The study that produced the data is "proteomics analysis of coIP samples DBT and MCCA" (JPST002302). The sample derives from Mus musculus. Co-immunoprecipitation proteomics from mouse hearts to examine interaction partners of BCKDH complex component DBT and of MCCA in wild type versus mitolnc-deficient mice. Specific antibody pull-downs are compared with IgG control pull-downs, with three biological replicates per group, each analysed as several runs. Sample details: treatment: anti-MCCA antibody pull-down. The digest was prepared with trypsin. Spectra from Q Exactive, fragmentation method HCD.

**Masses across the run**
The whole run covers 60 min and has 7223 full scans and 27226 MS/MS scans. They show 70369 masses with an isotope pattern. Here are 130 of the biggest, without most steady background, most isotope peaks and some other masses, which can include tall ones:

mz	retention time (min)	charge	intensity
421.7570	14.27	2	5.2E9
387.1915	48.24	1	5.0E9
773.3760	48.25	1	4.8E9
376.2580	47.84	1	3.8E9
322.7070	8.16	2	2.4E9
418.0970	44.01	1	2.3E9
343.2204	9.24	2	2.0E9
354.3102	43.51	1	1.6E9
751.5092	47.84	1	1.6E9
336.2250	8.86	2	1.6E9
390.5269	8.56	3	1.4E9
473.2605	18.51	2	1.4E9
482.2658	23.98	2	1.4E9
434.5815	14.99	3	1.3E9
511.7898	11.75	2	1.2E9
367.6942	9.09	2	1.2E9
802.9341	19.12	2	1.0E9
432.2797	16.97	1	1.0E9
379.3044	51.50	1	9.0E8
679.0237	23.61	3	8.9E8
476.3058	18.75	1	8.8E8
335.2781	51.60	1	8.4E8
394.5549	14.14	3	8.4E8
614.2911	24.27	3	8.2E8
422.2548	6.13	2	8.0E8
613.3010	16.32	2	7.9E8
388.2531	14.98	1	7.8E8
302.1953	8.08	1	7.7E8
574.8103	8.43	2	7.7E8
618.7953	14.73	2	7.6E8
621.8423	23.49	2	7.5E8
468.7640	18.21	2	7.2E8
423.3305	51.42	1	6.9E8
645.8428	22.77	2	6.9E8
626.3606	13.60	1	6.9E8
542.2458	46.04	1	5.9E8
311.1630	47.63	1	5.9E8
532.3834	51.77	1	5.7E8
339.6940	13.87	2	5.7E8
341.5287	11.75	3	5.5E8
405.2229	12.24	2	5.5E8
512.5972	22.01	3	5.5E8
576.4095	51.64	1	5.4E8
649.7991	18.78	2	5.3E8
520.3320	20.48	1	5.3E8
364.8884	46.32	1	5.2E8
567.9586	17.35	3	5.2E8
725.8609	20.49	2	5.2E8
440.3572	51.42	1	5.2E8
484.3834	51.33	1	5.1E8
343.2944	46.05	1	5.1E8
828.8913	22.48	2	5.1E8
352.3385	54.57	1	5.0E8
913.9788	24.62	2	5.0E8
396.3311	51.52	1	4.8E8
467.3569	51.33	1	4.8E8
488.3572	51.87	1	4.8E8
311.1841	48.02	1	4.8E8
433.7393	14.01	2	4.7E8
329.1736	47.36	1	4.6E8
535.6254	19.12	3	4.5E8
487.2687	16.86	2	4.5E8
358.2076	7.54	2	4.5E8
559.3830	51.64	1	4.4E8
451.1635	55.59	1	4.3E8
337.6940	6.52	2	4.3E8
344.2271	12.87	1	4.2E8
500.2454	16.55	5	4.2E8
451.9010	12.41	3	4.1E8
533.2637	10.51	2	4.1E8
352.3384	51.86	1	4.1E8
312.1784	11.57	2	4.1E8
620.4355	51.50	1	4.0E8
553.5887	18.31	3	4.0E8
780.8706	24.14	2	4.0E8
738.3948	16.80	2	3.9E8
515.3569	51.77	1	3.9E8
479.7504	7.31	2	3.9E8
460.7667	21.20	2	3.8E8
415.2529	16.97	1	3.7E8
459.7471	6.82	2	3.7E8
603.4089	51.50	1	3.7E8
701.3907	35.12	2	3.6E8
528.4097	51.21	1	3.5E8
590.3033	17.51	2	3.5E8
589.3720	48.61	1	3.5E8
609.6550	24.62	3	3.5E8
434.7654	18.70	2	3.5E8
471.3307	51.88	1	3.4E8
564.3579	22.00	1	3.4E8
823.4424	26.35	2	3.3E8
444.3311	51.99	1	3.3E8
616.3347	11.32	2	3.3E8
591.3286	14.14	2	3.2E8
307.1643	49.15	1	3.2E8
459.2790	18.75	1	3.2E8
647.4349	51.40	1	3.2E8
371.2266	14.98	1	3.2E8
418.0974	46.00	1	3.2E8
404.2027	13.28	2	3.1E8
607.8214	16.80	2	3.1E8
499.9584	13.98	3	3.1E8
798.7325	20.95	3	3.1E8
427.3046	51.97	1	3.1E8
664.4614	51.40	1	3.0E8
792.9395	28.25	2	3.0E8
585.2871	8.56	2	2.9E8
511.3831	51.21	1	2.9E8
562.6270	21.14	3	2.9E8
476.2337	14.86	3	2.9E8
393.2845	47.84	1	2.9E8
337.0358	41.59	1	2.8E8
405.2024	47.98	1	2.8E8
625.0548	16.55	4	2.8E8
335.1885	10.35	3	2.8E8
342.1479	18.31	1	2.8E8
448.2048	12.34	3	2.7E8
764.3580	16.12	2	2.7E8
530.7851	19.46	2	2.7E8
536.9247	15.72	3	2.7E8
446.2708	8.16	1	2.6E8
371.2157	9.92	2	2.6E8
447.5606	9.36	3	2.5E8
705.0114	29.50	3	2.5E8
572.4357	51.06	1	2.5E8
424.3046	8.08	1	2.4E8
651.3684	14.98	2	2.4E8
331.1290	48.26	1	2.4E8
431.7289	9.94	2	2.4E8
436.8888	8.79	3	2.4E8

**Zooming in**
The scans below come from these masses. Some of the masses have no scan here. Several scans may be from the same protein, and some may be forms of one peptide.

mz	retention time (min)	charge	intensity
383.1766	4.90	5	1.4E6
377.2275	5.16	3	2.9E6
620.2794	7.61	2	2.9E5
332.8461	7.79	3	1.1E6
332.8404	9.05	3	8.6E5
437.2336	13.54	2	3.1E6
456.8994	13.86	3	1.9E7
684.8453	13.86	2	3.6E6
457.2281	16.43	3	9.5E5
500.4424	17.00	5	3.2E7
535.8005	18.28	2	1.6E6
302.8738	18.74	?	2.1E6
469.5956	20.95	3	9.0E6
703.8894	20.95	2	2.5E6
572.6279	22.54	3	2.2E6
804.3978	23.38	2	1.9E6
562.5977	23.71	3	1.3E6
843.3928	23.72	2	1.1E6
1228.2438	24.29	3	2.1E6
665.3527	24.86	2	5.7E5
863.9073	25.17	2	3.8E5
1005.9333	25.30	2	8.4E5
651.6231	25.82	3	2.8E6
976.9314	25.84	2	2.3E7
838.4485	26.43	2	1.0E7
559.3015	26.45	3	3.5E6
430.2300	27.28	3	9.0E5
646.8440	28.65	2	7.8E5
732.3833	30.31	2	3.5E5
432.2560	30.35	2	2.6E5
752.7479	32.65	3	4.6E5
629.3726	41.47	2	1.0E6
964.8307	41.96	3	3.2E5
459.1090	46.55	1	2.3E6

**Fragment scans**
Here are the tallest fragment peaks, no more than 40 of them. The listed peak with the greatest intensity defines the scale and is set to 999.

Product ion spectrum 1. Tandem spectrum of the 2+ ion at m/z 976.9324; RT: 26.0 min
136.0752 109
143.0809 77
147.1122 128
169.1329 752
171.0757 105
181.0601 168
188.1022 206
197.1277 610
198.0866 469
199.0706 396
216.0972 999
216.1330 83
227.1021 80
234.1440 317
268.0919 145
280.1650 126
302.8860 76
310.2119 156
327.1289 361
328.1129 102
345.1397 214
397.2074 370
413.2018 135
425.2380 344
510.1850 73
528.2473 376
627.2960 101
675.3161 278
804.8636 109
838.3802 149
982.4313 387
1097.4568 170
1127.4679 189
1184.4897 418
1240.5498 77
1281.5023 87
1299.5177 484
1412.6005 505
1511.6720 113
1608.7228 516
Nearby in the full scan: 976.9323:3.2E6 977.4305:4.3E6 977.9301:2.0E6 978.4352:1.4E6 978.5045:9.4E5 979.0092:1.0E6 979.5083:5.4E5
Top candidate: NTEPVLDSDGSYFMYSK (high)
Source protein: Immunoglobulin heavy constant gamma 2A (Ighg2a, P01865) (or a close relative)
Explained peaks: 136.0752 = Imm-Y, 147.1122 = y1+, 169.1329 = internal-PV-CO, 188.1022 = a2+, 197.1277 = internal-PV, 198.0866 = b2-H2O+, 199.0706 = b2-NH3+, 216.0972 = b2+, 216.1330 = y2-H2O+, 227.1021 = internal-EP, 234.1440 = y2+, 310.2119 = internal-PVL, 327.1289 = b3-H2O+, 328.1129 = b3-NH3+, 345.1397 = b3+, 397.2074 = y3+, 425.2380 = internal-PVLD, 528.2473 = y4+, 627.2960 = internal-PVLDSD, 675.3161 = y5+, 804.8636 = y14++, 838.3802 = y6+, 982.4313 = y8+, 1097.4568 = y9+, 1184.4897 = y10+, 1281.5023 = y11-H2O+, 1299.5177 = y11+, 1412.6005 = y12+, 1511.6720 = y13+, 1608.7228 = y14+

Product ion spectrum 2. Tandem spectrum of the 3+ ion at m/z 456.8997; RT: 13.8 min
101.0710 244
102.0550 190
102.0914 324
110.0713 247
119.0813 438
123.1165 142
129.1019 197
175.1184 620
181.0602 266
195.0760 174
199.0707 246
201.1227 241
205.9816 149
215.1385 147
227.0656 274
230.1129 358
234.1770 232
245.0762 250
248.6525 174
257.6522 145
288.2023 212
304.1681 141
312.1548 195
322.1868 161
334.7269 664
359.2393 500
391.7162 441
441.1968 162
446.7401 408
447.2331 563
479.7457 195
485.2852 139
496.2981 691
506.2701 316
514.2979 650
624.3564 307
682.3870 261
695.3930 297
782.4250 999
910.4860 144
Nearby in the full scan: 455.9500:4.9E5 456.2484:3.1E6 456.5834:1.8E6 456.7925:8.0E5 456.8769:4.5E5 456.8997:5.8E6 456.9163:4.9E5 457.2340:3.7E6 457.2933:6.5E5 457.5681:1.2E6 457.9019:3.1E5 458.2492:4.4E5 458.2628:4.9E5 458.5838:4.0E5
Top candidate: EDITQSAQHALR (high)
Source protein: Interleukin enhancer-binding factor 3 (Ilf3, Q9Z1X4)
Explained peaks: 101.0710 = Imm-Q, 102.0550 = a1+, 110.0713 = Imm-H, 175.1184 = y1+, 215.1385 = internal-IT, 227.0656 = b2-H2O+, 230.1129 = internal-TQ, 245.0762 = b2+, 248.6525 = y4++, 288.2023 = y2+, 304.1681 = y5-NH3++, 322.1868 = internal-HAL, 359.2393 = y3+, 391.7162 = y7++, 441.1968 = b4-H2O+, 446.7401 = y8-H2O++, 447.2331 = y8-NH3++, 496.2981 = y4+, 506.2701 = y9++, 624.3564 = y5+, 695.3930 = y6+, 782.4250 = y7+, 910.4860 = y8+

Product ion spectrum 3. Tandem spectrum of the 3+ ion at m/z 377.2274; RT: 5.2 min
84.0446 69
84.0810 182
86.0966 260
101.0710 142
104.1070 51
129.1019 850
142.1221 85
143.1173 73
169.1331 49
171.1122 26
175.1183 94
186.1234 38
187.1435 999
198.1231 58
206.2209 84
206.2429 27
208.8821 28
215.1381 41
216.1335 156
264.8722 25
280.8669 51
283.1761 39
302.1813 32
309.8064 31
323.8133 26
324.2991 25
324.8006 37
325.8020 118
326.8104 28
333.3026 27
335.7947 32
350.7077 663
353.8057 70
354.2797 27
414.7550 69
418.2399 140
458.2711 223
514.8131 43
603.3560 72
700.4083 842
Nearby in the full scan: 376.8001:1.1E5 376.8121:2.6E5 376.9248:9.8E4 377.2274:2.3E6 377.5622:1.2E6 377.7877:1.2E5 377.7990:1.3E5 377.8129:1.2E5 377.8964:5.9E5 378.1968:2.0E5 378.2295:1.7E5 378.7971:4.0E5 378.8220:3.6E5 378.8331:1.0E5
Top candidate: TISKPK(cam)GSVR (medium)
Source protein: Immunoglobulin heavy constant gamma 2A (Ighg2a, P01865) (or a close relative), if the peptide is right
Explained peaks: 84.0810 = Imm-K-NH3, 86.0966 = Imm-L/I, 175.1183 = y1+, 187.1435 = a2+, 198.1231 = internal-SK-H2O, 215.1381 = b2+, 216.1335 = internal-SK, 283.1761 = internal-PK(cam), 302.1813 = y5++, 350.7077 = y6++, 414.7550 = y7++, 418.2399 = y4+, 458.2711 = y8++, 514.8131 = y9++, 603.3560 = y5+, 700.4083 = y6+

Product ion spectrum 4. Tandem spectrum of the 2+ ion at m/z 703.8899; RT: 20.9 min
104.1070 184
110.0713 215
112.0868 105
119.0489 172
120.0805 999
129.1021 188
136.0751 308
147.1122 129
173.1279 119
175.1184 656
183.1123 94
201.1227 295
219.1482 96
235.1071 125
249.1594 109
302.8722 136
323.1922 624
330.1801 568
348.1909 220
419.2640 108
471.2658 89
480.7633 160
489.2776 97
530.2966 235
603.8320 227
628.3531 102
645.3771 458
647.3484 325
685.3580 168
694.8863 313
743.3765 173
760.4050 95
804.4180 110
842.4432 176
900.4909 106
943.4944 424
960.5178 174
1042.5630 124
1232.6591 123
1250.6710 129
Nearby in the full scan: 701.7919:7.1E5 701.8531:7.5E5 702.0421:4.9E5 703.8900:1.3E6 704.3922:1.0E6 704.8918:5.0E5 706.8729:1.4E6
Top candidate: LSFVTVDSNLRR (high)
Source protein: Alpha-2-macroglobulin (A2M, Q7SIH1, Bos taurus), a common contaminant
Explained peaks: 112.0868 = Imm-R-NH3, 120.0805 = Imm-F, 173.1279 = a2+, 175.1184 = y1+, 183.1123 = b2-H2O+, 201.1227 = b2+, 235.1071 = internal-SF, 330.1801 = b3-H2O+, 348.1909 = b3+, 471.2658 = internal-SNLR, 480.7633 = y8++, 530.2966 = y9++, 603.8320 = y10++, 628.3531 = y5-NH3+, 645.3771 = y5+, 647.3484 = y11++, 694.8863 = precursor-H2O++, 743.3765 = y6-NH3+, 760.4050 = y6+, 842.4432 = y7-NH3+, 943.4944 = y8-NH3+, 960.5178 = y8+, 1042.5630 = y9-NH3+, 1232.6591 = b11+

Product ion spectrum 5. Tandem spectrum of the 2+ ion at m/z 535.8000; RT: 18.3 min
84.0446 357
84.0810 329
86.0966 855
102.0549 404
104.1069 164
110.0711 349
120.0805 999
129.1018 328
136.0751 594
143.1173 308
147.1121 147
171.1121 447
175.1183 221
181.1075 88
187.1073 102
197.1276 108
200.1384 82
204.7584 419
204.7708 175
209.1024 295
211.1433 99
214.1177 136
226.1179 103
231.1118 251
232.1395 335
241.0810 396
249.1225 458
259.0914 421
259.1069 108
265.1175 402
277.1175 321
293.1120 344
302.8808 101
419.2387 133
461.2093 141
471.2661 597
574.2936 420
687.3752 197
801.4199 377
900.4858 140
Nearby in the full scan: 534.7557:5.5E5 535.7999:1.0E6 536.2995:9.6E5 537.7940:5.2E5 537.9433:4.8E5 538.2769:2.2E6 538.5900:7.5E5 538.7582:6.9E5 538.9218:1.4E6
Top candidate: VAVNILNN(deam)GR (fairly high); VAVNILN(deam)NGR (very low)
Too few site-determining ions to place the modification firmly.
Source protein: Very long-chain specific acyl-CoA dehydrogenase, mitochondrial (Acadvl, P50544)
Explained peaks, taking the likeliest candidate: 86.0966 = Imm-L/I, 143.1173 = a2+, 171.1121 = b2+, 175.1183 = y1+, 232.1395 = y2+, 461.2093 = y4+, 574.2936 = y5+, 687.3752 = y6+, 801.4199 = y7+, 900.4858 = y8+

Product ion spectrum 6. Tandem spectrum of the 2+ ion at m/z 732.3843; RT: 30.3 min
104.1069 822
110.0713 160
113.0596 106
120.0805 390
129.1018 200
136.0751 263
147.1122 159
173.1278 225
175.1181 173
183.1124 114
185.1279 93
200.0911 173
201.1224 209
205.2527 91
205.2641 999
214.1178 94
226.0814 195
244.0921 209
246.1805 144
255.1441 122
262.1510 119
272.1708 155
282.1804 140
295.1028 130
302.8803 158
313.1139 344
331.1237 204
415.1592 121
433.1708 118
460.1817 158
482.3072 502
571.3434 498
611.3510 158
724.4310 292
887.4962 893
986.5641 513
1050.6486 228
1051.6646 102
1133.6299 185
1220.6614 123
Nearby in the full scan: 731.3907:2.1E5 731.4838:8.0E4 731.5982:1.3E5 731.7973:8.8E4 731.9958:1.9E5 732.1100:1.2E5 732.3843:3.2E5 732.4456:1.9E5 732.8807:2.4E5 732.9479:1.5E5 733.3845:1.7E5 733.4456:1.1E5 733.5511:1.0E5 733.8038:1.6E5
Top candidate: (ac)-SNSFVYLEPLPR (fairly high)
Source protein: Alpha-2-macroglobulin (A2M, Q7SIH1, Bos taurus), a common contaminant
Explained peaks: 120.0805 = Imm-F, 136.0751 = Imm-Y, 175.1181 = y1+, 226.0814 = b2-H2O+, 244.0921 = b2+, 255.1441 = y2-NH3+, 272.1708 = y2+, 313.1139 = b3-H2O+, 331.1237 = b3+, 460.1817 = b4-H2O+, 482.3072 = y4+, 611.3510 = y5+, 724.4310 = y6+, 887.4962 = y7+, 986.5641 = y8+, 1133.6299 = y9+, 1220.6614 = y10+

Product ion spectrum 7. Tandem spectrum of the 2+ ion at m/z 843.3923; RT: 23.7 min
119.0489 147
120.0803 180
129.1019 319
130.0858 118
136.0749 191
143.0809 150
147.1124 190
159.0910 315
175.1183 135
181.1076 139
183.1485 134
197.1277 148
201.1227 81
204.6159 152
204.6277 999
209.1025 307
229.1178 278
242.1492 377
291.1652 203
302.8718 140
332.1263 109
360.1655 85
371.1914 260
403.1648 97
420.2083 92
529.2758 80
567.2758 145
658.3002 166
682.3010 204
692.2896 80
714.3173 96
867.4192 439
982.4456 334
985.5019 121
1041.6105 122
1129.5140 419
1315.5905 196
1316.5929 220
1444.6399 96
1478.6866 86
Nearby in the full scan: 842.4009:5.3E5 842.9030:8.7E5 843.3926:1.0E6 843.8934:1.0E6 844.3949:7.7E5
Top candidate: AAVEWFDGKDFQ(deam)GSK (high)
Source protein: RNA-binding protein EWS (Ewsr1, Q61545)
Explained peaks: 120.0803 = Imm-F, 129.1019 = y1-H2O+, 130.0858 = y1-NH3+, 143.0809 = b2+, 147.1124 = y1+, 159.0910 = Imm-W, 201.1227 = internal-VE-CO, 229.1178 = internal-VE, 242.1492 = b3+, 291.1652 = y3+, 371.1914 = b4+, 420.2083 = y4+, 567.2758 = y5+, 658.3002 = y11++, 682.3010 = y6+, 867.4192 = y8+, 982.4456 = y9+, 1129.5140 = y10+, 1315.5905 = y11+, 1316.5929 = y11+ isotope, 1444.6399 = y12+

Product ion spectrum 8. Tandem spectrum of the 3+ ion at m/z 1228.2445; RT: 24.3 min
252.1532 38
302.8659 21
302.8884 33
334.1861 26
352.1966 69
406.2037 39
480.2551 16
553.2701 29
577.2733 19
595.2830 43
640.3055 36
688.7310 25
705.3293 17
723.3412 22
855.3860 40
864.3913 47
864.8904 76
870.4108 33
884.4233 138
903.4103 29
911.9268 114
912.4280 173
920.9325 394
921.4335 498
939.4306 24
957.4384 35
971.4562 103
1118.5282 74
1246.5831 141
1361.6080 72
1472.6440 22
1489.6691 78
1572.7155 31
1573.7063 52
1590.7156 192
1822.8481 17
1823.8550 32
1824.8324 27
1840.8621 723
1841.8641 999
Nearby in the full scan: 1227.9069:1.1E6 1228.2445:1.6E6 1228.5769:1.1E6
Top candidate: no peptide assigned

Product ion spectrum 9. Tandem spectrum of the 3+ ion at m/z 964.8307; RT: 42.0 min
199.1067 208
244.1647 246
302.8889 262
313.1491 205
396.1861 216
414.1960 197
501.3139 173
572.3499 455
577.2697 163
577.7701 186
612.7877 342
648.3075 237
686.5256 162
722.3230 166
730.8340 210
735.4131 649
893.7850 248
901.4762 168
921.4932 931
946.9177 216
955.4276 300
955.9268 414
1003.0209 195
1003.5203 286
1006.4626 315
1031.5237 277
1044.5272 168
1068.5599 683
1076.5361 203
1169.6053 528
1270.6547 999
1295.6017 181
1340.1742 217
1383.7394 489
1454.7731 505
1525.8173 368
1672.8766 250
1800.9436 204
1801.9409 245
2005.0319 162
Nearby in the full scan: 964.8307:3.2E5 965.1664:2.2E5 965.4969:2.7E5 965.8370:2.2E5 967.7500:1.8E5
Top candidate: TLPTNTLM(ox)GFGAFAALTTFWYATRPK (high)
Source protein: Long-chain-fatty-acid--CoA ligase 1 (Acsl1, P41216)
Explained peaks: 199.1067 = internal-PT, 244.1647 = y2+, 313.1491 = internal-PTN, 414.1960 = internal-PTNT, 501.3139 = y4+, 572.3499 = y5+, 735.4131 = y6+, 921.4932 = y7+, 1003.0209 = y18++, 1003.5203 = y18++ isotope, 1068.5599 = y8+, 1076.5361 = y19++, 1169.6053 = y9+, 1270.6547 = y10+, 1383.7394 = y11+, 1454.7731 = y12+, 1525.8173 = y13+, 1672.8766 = y14+, 1800.9436 = y16+, 1801.9409 = y16+ isotope, 2005.0319 = y18+

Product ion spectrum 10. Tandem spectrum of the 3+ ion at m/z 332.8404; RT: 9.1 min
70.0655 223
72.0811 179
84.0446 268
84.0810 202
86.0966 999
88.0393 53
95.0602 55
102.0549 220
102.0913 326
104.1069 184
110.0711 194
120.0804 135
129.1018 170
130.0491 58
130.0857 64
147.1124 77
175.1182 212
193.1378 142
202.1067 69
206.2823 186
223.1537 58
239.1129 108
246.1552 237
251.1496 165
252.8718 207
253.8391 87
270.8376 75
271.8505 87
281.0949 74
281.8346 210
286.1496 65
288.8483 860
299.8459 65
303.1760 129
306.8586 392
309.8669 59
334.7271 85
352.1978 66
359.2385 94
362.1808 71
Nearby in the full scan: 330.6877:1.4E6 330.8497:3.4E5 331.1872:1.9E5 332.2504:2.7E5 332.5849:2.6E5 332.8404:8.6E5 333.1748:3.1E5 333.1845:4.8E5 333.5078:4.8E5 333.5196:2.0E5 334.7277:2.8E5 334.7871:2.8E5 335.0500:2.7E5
Top candidate: HLEEEIAR (fairly high)
Source protein: Mitofusin-1 (Mfn1, Q811U4)
Explained peaks: 84.0446 = Imm-E-H2O, 86.0966 = Imm-L/I, 102.0549 = Imm-E, 110.0711 = Imm-H, 175.1182 = y1+, 223.1537 = a2+, 246.1552 = y2+, 251.1496 = b2+, 352.1978 = a3+, 359.2385 = y3+, 362.1808 = b3-H2O+

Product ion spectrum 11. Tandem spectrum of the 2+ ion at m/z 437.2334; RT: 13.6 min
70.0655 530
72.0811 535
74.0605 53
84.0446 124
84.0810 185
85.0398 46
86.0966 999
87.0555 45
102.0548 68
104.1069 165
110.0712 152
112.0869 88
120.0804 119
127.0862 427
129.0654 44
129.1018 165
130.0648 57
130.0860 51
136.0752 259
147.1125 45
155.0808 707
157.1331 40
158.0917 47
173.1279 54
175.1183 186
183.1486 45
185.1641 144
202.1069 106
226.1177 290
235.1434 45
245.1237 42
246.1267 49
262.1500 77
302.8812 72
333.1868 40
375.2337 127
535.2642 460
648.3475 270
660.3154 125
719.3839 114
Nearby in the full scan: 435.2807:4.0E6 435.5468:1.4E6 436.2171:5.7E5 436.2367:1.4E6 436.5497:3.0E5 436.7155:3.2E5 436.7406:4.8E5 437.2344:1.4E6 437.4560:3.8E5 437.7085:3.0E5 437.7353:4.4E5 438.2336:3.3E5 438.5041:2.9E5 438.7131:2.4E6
Top candidate: (+26)-AGALC(cam)LSR (fairly high)
Source protein: Alpha-2-macroglobulin (A2M, Q7SIH1, Bos taurus), a common contaminant
Explained peaks: 70.0655 = a1+, 86.0966 = Imm-L/I, 112.0869 = Imm-R-NH3, 127.0862 = a2+, 129.0654 = internal-GA, 155.0808 = b2+, 158.0917 = y1-NH3+, 175.1183 = y1+, 226.1177 = b3+, 245.1237 = y2-NH3+, 262.1500 = y2+, 375.2337 = y3+, 535.2642 = y4+, 648.3475 = y5+, 719.3839 = y6+

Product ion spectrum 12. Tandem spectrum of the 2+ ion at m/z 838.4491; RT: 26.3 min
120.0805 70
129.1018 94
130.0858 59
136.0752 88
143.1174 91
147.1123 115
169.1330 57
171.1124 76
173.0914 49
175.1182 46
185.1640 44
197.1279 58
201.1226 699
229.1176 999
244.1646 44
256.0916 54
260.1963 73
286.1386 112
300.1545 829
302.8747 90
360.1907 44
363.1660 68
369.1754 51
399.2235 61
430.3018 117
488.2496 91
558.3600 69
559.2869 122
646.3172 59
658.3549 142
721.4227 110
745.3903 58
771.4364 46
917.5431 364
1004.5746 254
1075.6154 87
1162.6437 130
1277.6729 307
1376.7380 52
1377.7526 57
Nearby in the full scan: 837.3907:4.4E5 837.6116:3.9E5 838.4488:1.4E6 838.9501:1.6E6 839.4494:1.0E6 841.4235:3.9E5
Top candidate: DLAVDSASPVYQAVIK (high)
Source protein: LIM domain-binding protein 3 (Ldb3, Q9JKS4)
Explained peaks: 129.1018 = y1-H2O+, 130.0858 = y1-NH3+, 136.0752 = Imm-Y, 143.1174 = internal-AV-CO, 147.1123 = y1+, 169.1330 = internal-PV-CO, 171.1124 = internal-AV, 197.1279 = internal-PV, 201.1226 = a2+, 229.1176 = b2+, 260.1963 = y2+, 286.1386 = internal-AVD, 300.1545 = b3+, 360.1907 = internal-PVY, 363.1660 = internal-YQA, 399.2235 = b4+, 430.3018 = y4+, 488.2496 = internal-PVYQ, 558.3600 = y5+, 559.2869 = internal-PVYQA, 658.3549 = internal-PVYQAV, 721.4227 = y6+, 917.5431 = y8+, 1004.5746 = y9+, 1075.6154 = y10+, 1162.6437 = y11+, 1277.6729 = y12+, 1376.7380 = y13+, 1377.7526 = y13+ isotope

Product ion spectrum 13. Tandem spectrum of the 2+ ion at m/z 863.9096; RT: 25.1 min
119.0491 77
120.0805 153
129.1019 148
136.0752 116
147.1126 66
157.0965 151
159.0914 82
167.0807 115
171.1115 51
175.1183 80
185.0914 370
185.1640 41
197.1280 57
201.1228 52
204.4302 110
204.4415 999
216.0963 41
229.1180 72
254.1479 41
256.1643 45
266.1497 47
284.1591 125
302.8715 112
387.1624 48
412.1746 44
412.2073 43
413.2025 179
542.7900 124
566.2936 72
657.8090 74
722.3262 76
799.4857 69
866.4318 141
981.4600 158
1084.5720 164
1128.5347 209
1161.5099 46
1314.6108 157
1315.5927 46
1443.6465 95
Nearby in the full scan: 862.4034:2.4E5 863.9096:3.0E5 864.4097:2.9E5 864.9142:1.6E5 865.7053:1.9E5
Top candidate: (ac)-AAVEWFDGKDFQGSK (medium)
Source protein: RNA-binding protein EWS (Ewsr1, Q61545), if the peptide is right
Explained peaks: 120.0805 = Imm-F, 129.1019 = y1-H2O+, 147.1126 = y1+, 157.0965 = a2+, 159.0914 = Imm-W, 167.0807 = b2-H2O+, 171.1115 = internal-AV, 185.0914 = b2+, 201.1228 = internal-VE-CO, 229.1180 = internal-VE, 256.1643 = a3+, 266.1497 = b3-H2O+, 284.1591 = b3+, 413.2025 = b4+, 566.2936 = y5+, 657.8090 = y11++, 722.3262 = y12++, 866.4318 = y8+, 981.4600 = y9+, 1128.5347 = y10+, 1161.5099 = b10+, 1314.6108 = y11+, 1443.6465 = y12+

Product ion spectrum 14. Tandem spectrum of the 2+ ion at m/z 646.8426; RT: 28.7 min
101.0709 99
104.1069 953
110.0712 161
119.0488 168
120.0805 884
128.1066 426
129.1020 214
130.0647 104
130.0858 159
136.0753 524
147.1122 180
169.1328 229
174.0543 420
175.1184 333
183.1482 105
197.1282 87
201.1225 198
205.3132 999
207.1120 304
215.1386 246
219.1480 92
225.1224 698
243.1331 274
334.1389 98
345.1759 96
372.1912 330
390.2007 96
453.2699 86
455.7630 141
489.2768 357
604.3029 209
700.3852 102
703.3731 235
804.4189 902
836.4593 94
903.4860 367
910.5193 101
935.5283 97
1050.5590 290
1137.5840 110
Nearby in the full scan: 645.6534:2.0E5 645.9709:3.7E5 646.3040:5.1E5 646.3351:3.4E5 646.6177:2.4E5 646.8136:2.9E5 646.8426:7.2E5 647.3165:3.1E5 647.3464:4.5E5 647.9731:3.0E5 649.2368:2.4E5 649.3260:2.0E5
Top candidate: (ac)-LSFVTVDSNLR (fairly high)
Source protein: Alpha-2-macroglobulin (A2M, Q7SIH1, Bos taurus), a common contaminant
Explained peaks: 120.0805 = Imm-F, 128.1066 = a1+, 175.1184 = y1+, 201.1225 = internal-VT, 215.1386 = a2+, 225.1224 = b2-H2O+, 243.1331 = b2+, 372.1912 = b3-H2O+, 390.2007 = b3+, 604.3029 = y5+, 703.3731 = y6+, 804.4189 = b7+, 903.4860 = y8+, 1050.5590 = y9+, 1137.5840 = y10+

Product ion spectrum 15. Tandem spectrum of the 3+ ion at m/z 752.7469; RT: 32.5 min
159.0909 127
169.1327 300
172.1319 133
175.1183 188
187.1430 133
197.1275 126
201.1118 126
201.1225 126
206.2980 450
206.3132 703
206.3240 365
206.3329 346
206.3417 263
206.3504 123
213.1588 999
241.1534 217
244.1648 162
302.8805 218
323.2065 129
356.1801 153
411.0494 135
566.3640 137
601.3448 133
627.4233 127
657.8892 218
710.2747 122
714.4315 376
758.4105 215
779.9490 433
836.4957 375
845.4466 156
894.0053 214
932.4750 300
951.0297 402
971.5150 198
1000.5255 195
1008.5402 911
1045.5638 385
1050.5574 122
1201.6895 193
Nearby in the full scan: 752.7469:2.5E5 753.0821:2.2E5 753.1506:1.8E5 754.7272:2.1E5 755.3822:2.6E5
Top candidate: (+26)-TLDNDIMLIKLSSP(ox)VTLNAR (low)
Source protein: trypsin (Try10, Q792Z1), if the peptide is right
Explained peaks: 175.1183 = y1+, 201.1225 = internal-LS, 213.1588 = a2+, 241.1534 = b2+, 356.1801 = b3+, 601.3448 = y11++, 657.8892 = y12++, 714.4315 = y13++, 779.9490 = y14++, 836.4957 = y15++, 894.0053 = y16++, 951.0297 = y17++, 1008.5402 = y18++, 1201.6895 = y11+

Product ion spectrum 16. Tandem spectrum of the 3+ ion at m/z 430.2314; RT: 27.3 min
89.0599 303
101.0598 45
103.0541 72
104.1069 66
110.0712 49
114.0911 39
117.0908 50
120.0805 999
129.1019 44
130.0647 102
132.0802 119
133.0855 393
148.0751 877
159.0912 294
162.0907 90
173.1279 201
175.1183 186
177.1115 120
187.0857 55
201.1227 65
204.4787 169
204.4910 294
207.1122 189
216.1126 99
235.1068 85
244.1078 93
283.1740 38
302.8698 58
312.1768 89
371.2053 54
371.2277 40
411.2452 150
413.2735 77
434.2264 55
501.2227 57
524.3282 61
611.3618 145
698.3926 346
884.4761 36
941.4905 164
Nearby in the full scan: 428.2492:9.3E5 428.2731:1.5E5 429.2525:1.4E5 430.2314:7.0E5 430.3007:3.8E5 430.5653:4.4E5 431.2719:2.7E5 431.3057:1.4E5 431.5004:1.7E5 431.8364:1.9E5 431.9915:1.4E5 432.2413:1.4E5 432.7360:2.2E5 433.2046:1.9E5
Top candidate: FSLGWSSLVHR (high)
Source protein: Mitofusin-1 (Mfn1, Q811U4)
Explained peaks: 110.0712 = Imm-H, 120.0805 = Imm-F, 159.0912 = Imm-W, 173.1279 = internal-SL-CO, 175.1183 = y1+, 201.1227 = internal-SL, 207.1122 = a2+, 216.1126 = internal-GW-CO, 235.1068 = b2+, 244.1078 = internal-GW, 312.1768 = y2+, 411.2452 = y3+, 434.2264 = y7-NH3++, 524.3282 = y4+, 611.3618 = y5+, 698.3926 = y6+, 884.4761 = y7+, 941.4905 = y8+

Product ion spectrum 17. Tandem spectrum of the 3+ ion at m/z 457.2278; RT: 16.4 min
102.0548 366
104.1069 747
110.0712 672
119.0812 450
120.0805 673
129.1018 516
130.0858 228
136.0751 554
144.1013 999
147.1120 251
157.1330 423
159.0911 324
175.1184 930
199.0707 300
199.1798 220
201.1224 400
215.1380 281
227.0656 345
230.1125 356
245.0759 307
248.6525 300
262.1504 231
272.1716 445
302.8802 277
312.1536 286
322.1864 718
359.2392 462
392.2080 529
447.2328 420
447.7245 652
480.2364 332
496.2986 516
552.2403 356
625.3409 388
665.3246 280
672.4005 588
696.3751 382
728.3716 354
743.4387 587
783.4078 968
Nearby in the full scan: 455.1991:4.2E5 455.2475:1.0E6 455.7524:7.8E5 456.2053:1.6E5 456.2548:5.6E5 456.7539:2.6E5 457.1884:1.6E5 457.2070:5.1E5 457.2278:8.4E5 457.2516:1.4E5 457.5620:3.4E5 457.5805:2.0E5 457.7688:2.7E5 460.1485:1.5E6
Relative to scan 2, this peptide measures about 0.98 Da heavier. Recurring here: scan 2's b2+, y1+, y3+, y4+ and y4++. Shifted by that mass, divided by the ion's charge: that scan's y5+ to 625.3409, y6+ to 696.3751, y7+ to 783.4078, y7++ to 392.2080.
Top candidate: EDITQSAQ(deam)HALR (high)
Source protein: Interleukin enhancer-binding factor 3 (Ilf3, Q9Z1X4)
Explained peaks: 102.0548 = a1+, 110.0712 = Imm-H, 175.1184 = y1+, 227.0656 = b2-H2O+, 245.0759 = b2+, 248.6525 = y4++, 322.1864 = internal-HAL, 359.2392 = y3+, 392.2080 = y7++, 447.2328 = y8-H2O++, 447.7245 = y8-NH3++, 496.2986 = y4+, 625.3409 = y5+, 696.3751 = y6+, 783.4078 = y7+

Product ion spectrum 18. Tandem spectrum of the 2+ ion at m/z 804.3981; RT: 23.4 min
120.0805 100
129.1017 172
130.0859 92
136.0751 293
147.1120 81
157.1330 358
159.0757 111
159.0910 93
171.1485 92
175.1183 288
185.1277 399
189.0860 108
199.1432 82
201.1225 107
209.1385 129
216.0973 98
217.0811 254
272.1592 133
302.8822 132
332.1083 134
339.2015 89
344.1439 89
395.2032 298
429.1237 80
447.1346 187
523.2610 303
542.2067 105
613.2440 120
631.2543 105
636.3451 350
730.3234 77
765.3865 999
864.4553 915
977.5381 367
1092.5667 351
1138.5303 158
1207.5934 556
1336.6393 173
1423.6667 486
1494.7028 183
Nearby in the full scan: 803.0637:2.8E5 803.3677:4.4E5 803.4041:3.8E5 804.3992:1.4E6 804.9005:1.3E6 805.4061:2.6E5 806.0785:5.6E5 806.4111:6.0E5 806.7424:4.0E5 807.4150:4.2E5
Top candidate: IASEDDLVEIQGYR (high)
Source protein: Mitofusin-1 (Mfn1, Q811U4)
Explained peaks: 136.0751 = Imm-Y, 157.1330 = a2+, 159.0757 = internal-AS, 175.1183 = y1+, 185.1277 = b2+, 189.0860 = internal-SE-CO, 217.0811 = internal-SE, 272.1592 = b3+, 332.1083 = internal-SED, 344.1439 = internal-DDL, 395.2032 = y3+, 447.1346 = internal-SEDD, 523.2610 = y4+, 613.2440 = b6-H2O+, 631.2543 = b6+, 636.3451 = y5+, 765.3865 = y6+, 864.4553 = y7+, 977.5381 = y8+, 1092.5667 = y9+, 1207.5934 = y10+, 1336.6393 = y11+, 1423.6667 = y12+, 1494.7028 = y13+

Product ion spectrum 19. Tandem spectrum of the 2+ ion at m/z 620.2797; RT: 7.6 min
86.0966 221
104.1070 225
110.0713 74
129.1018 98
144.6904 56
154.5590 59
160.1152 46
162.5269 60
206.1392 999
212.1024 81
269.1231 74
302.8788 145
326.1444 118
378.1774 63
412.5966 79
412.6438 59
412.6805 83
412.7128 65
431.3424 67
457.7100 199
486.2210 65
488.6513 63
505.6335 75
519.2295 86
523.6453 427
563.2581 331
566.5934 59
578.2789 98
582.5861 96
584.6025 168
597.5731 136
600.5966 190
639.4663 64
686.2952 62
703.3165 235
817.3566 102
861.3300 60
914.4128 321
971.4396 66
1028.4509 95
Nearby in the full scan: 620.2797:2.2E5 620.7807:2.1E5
Top candidate: GGPGGPGGP(ox)GGPM(ox)GR (very low)
Source protein: RNA-binding protein EWS (Ewsr1, Q61545), if the peptide is right
Explained peaks: 212.1024 = b3+, 269.1231 = b4+, 326.1444 = b5+, 457.7100 = y10++, 486.2210 = y11++, 519.2295 = b8-H2O+, 563.2581 = y13++, 686.2952 = y7-NH3+, 703.3165 = y7+, 817.3566 = y9+, 914.4128 = y10+, 971.4396 = y11+, 1028.4509 = y12+

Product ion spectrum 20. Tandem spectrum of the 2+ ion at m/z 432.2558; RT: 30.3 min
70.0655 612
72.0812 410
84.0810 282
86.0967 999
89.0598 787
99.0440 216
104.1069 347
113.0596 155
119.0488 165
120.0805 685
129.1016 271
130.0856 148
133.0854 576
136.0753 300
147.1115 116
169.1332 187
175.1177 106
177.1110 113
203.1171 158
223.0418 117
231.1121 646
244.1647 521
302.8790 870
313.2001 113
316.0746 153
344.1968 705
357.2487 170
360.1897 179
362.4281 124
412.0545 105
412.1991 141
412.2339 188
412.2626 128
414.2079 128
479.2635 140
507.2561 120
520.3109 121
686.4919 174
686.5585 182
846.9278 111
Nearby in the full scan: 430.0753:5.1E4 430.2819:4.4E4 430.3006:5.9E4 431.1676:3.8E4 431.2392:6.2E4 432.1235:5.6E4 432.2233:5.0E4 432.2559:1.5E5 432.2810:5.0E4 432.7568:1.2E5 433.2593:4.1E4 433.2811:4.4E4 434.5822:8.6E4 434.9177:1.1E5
Top candidate: VMLYPLK (medium)
Source protein: G-protein coupled receptor 165 (Gpr165, Q3V3A3), if the peptide is right
Explained peaks: 70.0655 = Imm-P, 72.0812 = Imm-V, 84.0810 = Imm-K-NH3, 86.0967 = Imm-L/I, 129.1016 = y1-H2O+, 130.0856 = y1-NH3+, 136.0753 = Imm-Y, 147.1115 = y1+, 203.1171 = a2+, 231.1121 = b2+, 344.1968 = b3+, 357.2487 = y3+, 479.2635 = a4+, 507.2561 = b4+, 520.3109 = y4+

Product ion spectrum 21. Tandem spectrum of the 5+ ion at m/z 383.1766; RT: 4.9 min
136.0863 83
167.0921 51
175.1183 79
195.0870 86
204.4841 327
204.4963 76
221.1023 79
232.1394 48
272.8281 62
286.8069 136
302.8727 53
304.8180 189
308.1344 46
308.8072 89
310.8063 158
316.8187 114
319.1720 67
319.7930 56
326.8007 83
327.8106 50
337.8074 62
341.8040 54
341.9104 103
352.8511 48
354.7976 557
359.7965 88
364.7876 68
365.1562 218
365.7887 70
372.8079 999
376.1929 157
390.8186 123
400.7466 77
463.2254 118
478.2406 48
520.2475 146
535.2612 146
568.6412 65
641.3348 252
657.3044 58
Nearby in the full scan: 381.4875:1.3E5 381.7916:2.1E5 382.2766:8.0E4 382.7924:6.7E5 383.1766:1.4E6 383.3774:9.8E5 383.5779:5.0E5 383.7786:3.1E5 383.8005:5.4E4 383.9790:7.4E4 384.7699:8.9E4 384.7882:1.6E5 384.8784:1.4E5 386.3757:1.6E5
Top candidate: (+26)-HGSGLGHSSSHGQHGSGSGR (fairly high)
Source protein: Hornerin (HRNR, Q86YZ3, Homo sapiens), a common contaminant
Explained peaks: 136.0863 = a1+, 175.1183 = y1+, 221.1023 = b2+, 232.1394 = y2+, 308.1344 = b3+, 319.1720 = y3+, 365.1562 = b4+, 376.1929 = y4+, 463.2254 = y5+, 478.2406 = b5+, 520.2475 = y6+, 535.2612 = b6+, 657.3044 = y7+

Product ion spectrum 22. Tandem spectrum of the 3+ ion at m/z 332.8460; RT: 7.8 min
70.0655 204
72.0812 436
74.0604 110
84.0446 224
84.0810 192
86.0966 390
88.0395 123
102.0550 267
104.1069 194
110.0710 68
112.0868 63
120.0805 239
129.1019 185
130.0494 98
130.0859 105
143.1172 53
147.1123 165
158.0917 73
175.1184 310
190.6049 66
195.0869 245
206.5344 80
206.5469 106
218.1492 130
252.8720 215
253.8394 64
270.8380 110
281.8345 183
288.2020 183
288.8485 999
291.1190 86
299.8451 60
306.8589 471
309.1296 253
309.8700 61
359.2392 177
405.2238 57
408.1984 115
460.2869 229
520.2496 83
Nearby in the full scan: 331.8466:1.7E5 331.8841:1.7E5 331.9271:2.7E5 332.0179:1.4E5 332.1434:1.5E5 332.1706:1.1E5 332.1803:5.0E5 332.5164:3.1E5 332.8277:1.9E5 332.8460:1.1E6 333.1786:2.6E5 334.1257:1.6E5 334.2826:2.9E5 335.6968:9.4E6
Top candidate: GHNVETALR (high)
Source protein: Heat shock 70 kDa protein 12B (Hspa12b, Q9CZJ2)
Explained peaks: 72.0812 = Imm-V, 74.0604 = Imm-T, 84.0446 = Imm-E-H2O, 86.0966 = Imm-L/I, 102.0550 = Imm-E, 110.0710 = Imm-H, 112.0868 = Imm-R-NH3, 158.0917 = y1-NH3+, 175.1184 = y1+, 195.0869 = b2+, 288.2020 = y2+, 291.1190 = b3-H2O+, 309.1296 = b3+, 359.2392 = y3+, 408.1984 = b4+, 460.2869 = y4+

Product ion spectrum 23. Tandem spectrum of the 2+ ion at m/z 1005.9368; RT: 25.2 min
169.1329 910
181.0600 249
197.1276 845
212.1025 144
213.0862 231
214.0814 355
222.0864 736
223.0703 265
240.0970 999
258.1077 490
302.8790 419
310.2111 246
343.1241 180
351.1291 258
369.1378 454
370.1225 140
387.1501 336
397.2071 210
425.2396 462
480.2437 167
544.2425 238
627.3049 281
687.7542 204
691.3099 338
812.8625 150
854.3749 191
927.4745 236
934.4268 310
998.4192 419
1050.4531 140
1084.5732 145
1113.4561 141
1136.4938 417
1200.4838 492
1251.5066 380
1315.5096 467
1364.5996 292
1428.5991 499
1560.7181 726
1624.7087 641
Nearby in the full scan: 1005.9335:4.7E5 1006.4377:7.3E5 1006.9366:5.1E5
Top candidate: (ac)-NTEPVLDSDGSYFM(ox)YSK (medium)
Source protein: Immunoglobulin heavy constant gamma 2A (Ighg2a, P01865) (or a close relative), if the peptide is right
Explained peaks: 169.1329 = internal-PV-CO, 197.1276 = internal-PV, 240.0970 = b2-H2O+, 258.1077 = b2+, 310.2111 = internal-PVL, 369.1378 = b3-H2O+, 370.1225 = b3-NH3+, 387.1501 = b3+, 397.2071 = y3+, 425.2396 = internal-PVLD, 480.2437 = y4-CH4SO+, 544.2425 = y4+, 691.3099 = y5+, 812.8625 = y14++, 854.3749 = y6+, 934.4268 = y8-CH4SO+, 998.4192 = y8+, 1113.4561 = y9+, 1136.4938 = y10-CH4SO+, 1200.4838 = y10+, 1251.5066 = y11-CH4SO+, 1315.5096 = y11+, 1364.5996 = y12-CH4SO+, 1428.5991 = y12+, 1560.7181 = y14-CH4SO+, 1624.7087 = y14+

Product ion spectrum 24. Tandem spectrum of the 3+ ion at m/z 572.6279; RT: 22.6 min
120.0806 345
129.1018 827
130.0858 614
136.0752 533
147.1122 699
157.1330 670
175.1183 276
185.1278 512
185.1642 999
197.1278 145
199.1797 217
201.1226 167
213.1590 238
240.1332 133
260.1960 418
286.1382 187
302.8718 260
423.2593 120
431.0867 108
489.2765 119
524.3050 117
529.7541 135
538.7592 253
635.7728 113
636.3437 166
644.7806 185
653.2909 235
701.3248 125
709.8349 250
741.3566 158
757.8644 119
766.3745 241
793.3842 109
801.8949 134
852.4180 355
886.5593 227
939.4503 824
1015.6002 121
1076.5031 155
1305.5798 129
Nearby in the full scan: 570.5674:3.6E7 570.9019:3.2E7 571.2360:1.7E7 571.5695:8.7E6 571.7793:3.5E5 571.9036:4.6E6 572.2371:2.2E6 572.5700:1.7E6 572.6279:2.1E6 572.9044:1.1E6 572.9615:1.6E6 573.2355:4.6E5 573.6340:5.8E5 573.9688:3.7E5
Top candidate: LALLDNHSSEFNVTR (high)
Source protein: Lon protease homolog, mitochondrial (Lonp1, Q8CGK3)
Explained peaks: 120.0806 = Imm-F, 157.1330 = a2+, 175.1183 = y1+, 185.1278 = b2+, 201.1226 = internal-VT, 489.2765 = y4+, 529.7541 = y9-H2O++, 538.7592 = y9++, 636.3437 = y5+, 644.7806 = y11-NH3++, 653.2909 = y11++, 701.3248 = y12-NH3++, 709.8349 = y12++, 757.8644 = y13-NH3++, 766.3745 = y13++, 793.3842 = y14-NH3++, 801.8949 = y14++, 852.4180 = y7+, 939.4503 = y8+, 1076.5031 = y9+, 1305.5798 = y11+

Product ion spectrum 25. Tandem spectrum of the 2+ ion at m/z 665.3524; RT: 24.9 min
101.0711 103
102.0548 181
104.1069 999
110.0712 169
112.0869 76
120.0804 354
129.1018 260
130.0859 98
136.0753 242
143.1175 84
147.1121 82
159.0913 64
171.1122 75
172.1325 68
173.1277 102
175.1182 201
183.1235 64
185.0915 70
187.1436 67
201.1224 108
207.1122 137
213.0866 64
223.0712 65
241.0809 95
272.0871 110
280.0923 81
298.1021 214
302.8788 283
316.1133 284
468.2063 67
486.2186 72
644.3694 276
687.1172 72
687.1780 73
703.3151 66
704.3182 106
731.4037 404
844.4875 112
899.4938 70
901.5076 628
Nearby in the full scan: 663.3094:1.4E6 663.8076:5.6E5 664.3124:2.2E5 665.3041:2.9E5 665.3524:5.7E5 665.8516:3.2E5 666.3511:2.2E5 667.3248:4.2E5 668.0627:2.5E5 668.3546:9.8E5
Top candidate: (ac)-DTGLGLSPTASLR (medium)
Source protein: Alpha-2-macroglobulin (A2M, Q7SIH1, Bos taurus), a common contaminant, if the peptide is right
Explained peaks: 112.0869 = Imm-R-NH3, 175.1182 = y1+, 241.0809 = b2-H2O+, 298.1021 = b3-H2O+, 316.1133 = b3+, 468.2063 = b5-H2O+, 486.2186 = b5+, 644.3694 = y6+, 731.4037 = y7+, 844.4875 = y8+, 901.5076 = y9+

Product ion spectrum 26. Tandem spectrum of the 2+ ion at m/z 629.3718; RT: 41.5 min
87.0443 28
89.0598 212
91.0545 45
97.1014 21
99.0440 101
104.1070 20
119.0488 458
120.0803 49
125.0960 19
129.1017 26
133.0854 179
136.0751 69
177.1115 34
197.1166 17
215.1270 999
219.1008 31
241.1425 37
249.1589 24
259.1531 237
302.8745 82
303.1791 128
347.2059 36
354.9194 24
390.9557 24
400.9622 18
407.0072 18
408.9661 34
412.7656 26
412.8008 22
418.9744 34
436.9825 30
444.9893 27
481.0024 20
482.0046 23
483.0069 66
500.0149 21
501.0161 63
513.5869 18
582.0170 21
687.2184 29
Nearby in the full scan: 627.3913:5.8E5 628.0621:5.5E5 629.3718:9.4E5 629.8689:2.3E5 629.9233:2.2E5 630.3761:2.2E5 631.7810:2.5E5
Top candidate: no confident match

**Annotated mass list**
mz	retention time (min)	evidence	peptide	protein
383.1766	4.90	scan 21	(+26)-HGSGLGHSSSHGQHGSGSGR	HRNR of Homo sapiens, a contaminant
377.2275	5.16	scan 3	TISKPK(cam)GSVR (uncertain)	Ighg2a (or a close relative), if the peptide is right
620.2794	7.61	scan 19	GGPGGPGGP(ox)GGPM(ox)GR (only a guess)	Ewsr1, if the peptide is right
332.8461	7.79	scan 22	GHNVETALR	Hspa12b
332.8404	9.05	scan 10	HLEEEIAR	Mfn1
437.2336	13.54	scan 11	(+26)-AGALC(cam)LSR	A2M of Bos taurus, a contaminant
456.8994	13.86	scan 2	EDITQSAQHALR	Ilf3
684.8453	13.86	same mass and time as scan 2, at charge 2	EDITQSAQHALR	Ilf3
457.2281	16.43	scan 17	EDITQSAQ(deam)HALR	Ilf3
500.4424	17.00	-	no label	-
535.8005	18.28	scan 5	VAVNILNN(deam)GR (site uncertain)	Acadvl
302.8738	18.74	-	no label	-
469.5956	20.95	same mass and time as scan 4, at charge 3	LSFVTVDSNLRR	A2M of Bos taurus, a contaminant
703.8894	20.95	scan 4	LSFVTVDSNLRR	A2M of Bos taurus, a contaminant
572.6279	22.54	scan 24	LALLDNHSSEFNVTR	Lonp1
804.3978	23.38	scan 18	IASEDDLVEIQGYR	Mfn1
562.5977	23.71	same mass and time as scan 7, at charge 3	AAVEWFDGKDFQ(deam)GSK	Ewsr1
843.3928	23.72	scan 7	AAVEWFDGKDFQ(deam)GSK	Ewsr1
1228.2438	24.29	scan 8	no label	-
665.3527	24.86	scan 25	(ac)-DTGLGLSPTASLR (uncertain)	A2M of Bos taurus, a contaminant, if the peptide is right
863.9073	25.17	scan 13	(ac)-AAVEWFDGKDFQGSK (uncertain)	Ewsr1, if the peptide is right
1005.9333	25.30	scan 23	(ac)-NTEPVLDSDGSYFM(ox)YSK (uncertain)	Ighg2a (or a close relative), if the peptide is right
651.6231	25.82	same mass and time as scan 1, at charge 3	NTEPVLDSDGSYFMYSK	Ighg2a (or a close relative)
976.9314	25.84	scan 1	NTEPVLDSDGSYFMYSK	Ighg2a (or a close relative)
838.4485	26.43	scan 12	DLAVDSASPVYQAVIK	Ldb3
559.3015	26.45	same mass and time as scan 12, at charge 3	DLAVDSASPVYQAVIK	Ldb3
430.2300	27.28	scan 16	FSLGWSSLVHR	Mfn1
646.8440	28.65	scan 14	(ac)-LSFVTVDSNLR	A2M of Bos taurus, a contaminant
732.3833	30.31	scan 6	(ac)-SNSFVYLEPLPR	A2M of Bos taurus, a contaminant
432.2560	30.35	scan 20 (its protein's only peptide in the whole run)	VMLYPLK (uncertain)	Gpr165, if the peptide is right (rests on one peptide)
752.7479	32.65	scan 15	(+26)-TLDNDIMLIKLSSP(ox)VTLNAR (only a guess)	Try10, if the peptide is right
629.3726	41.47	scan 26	no label	-
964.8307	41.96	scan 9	TLPTNTLM(ox)GFGAFAALTTFWYATRPK	Acsl1
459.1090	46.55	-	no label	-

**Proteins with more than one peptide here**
- Scans 4, 6, 11 and 14: 4 peptides of Alpha-2-macroglobulin (A2M, Q7SIH1, Bos taurus), a common contaminant. These scans cover residues 350-361, 455-466 and 769-776 of its 1510 residues. Scan 25 may belong here too.
- Scans 10, 16 and 18: 3 peptides of Mitofusin-1 (Mfn1, Q811U4). These scans cover residues 48-61, 524-534 and 690-697 of its 741 residues.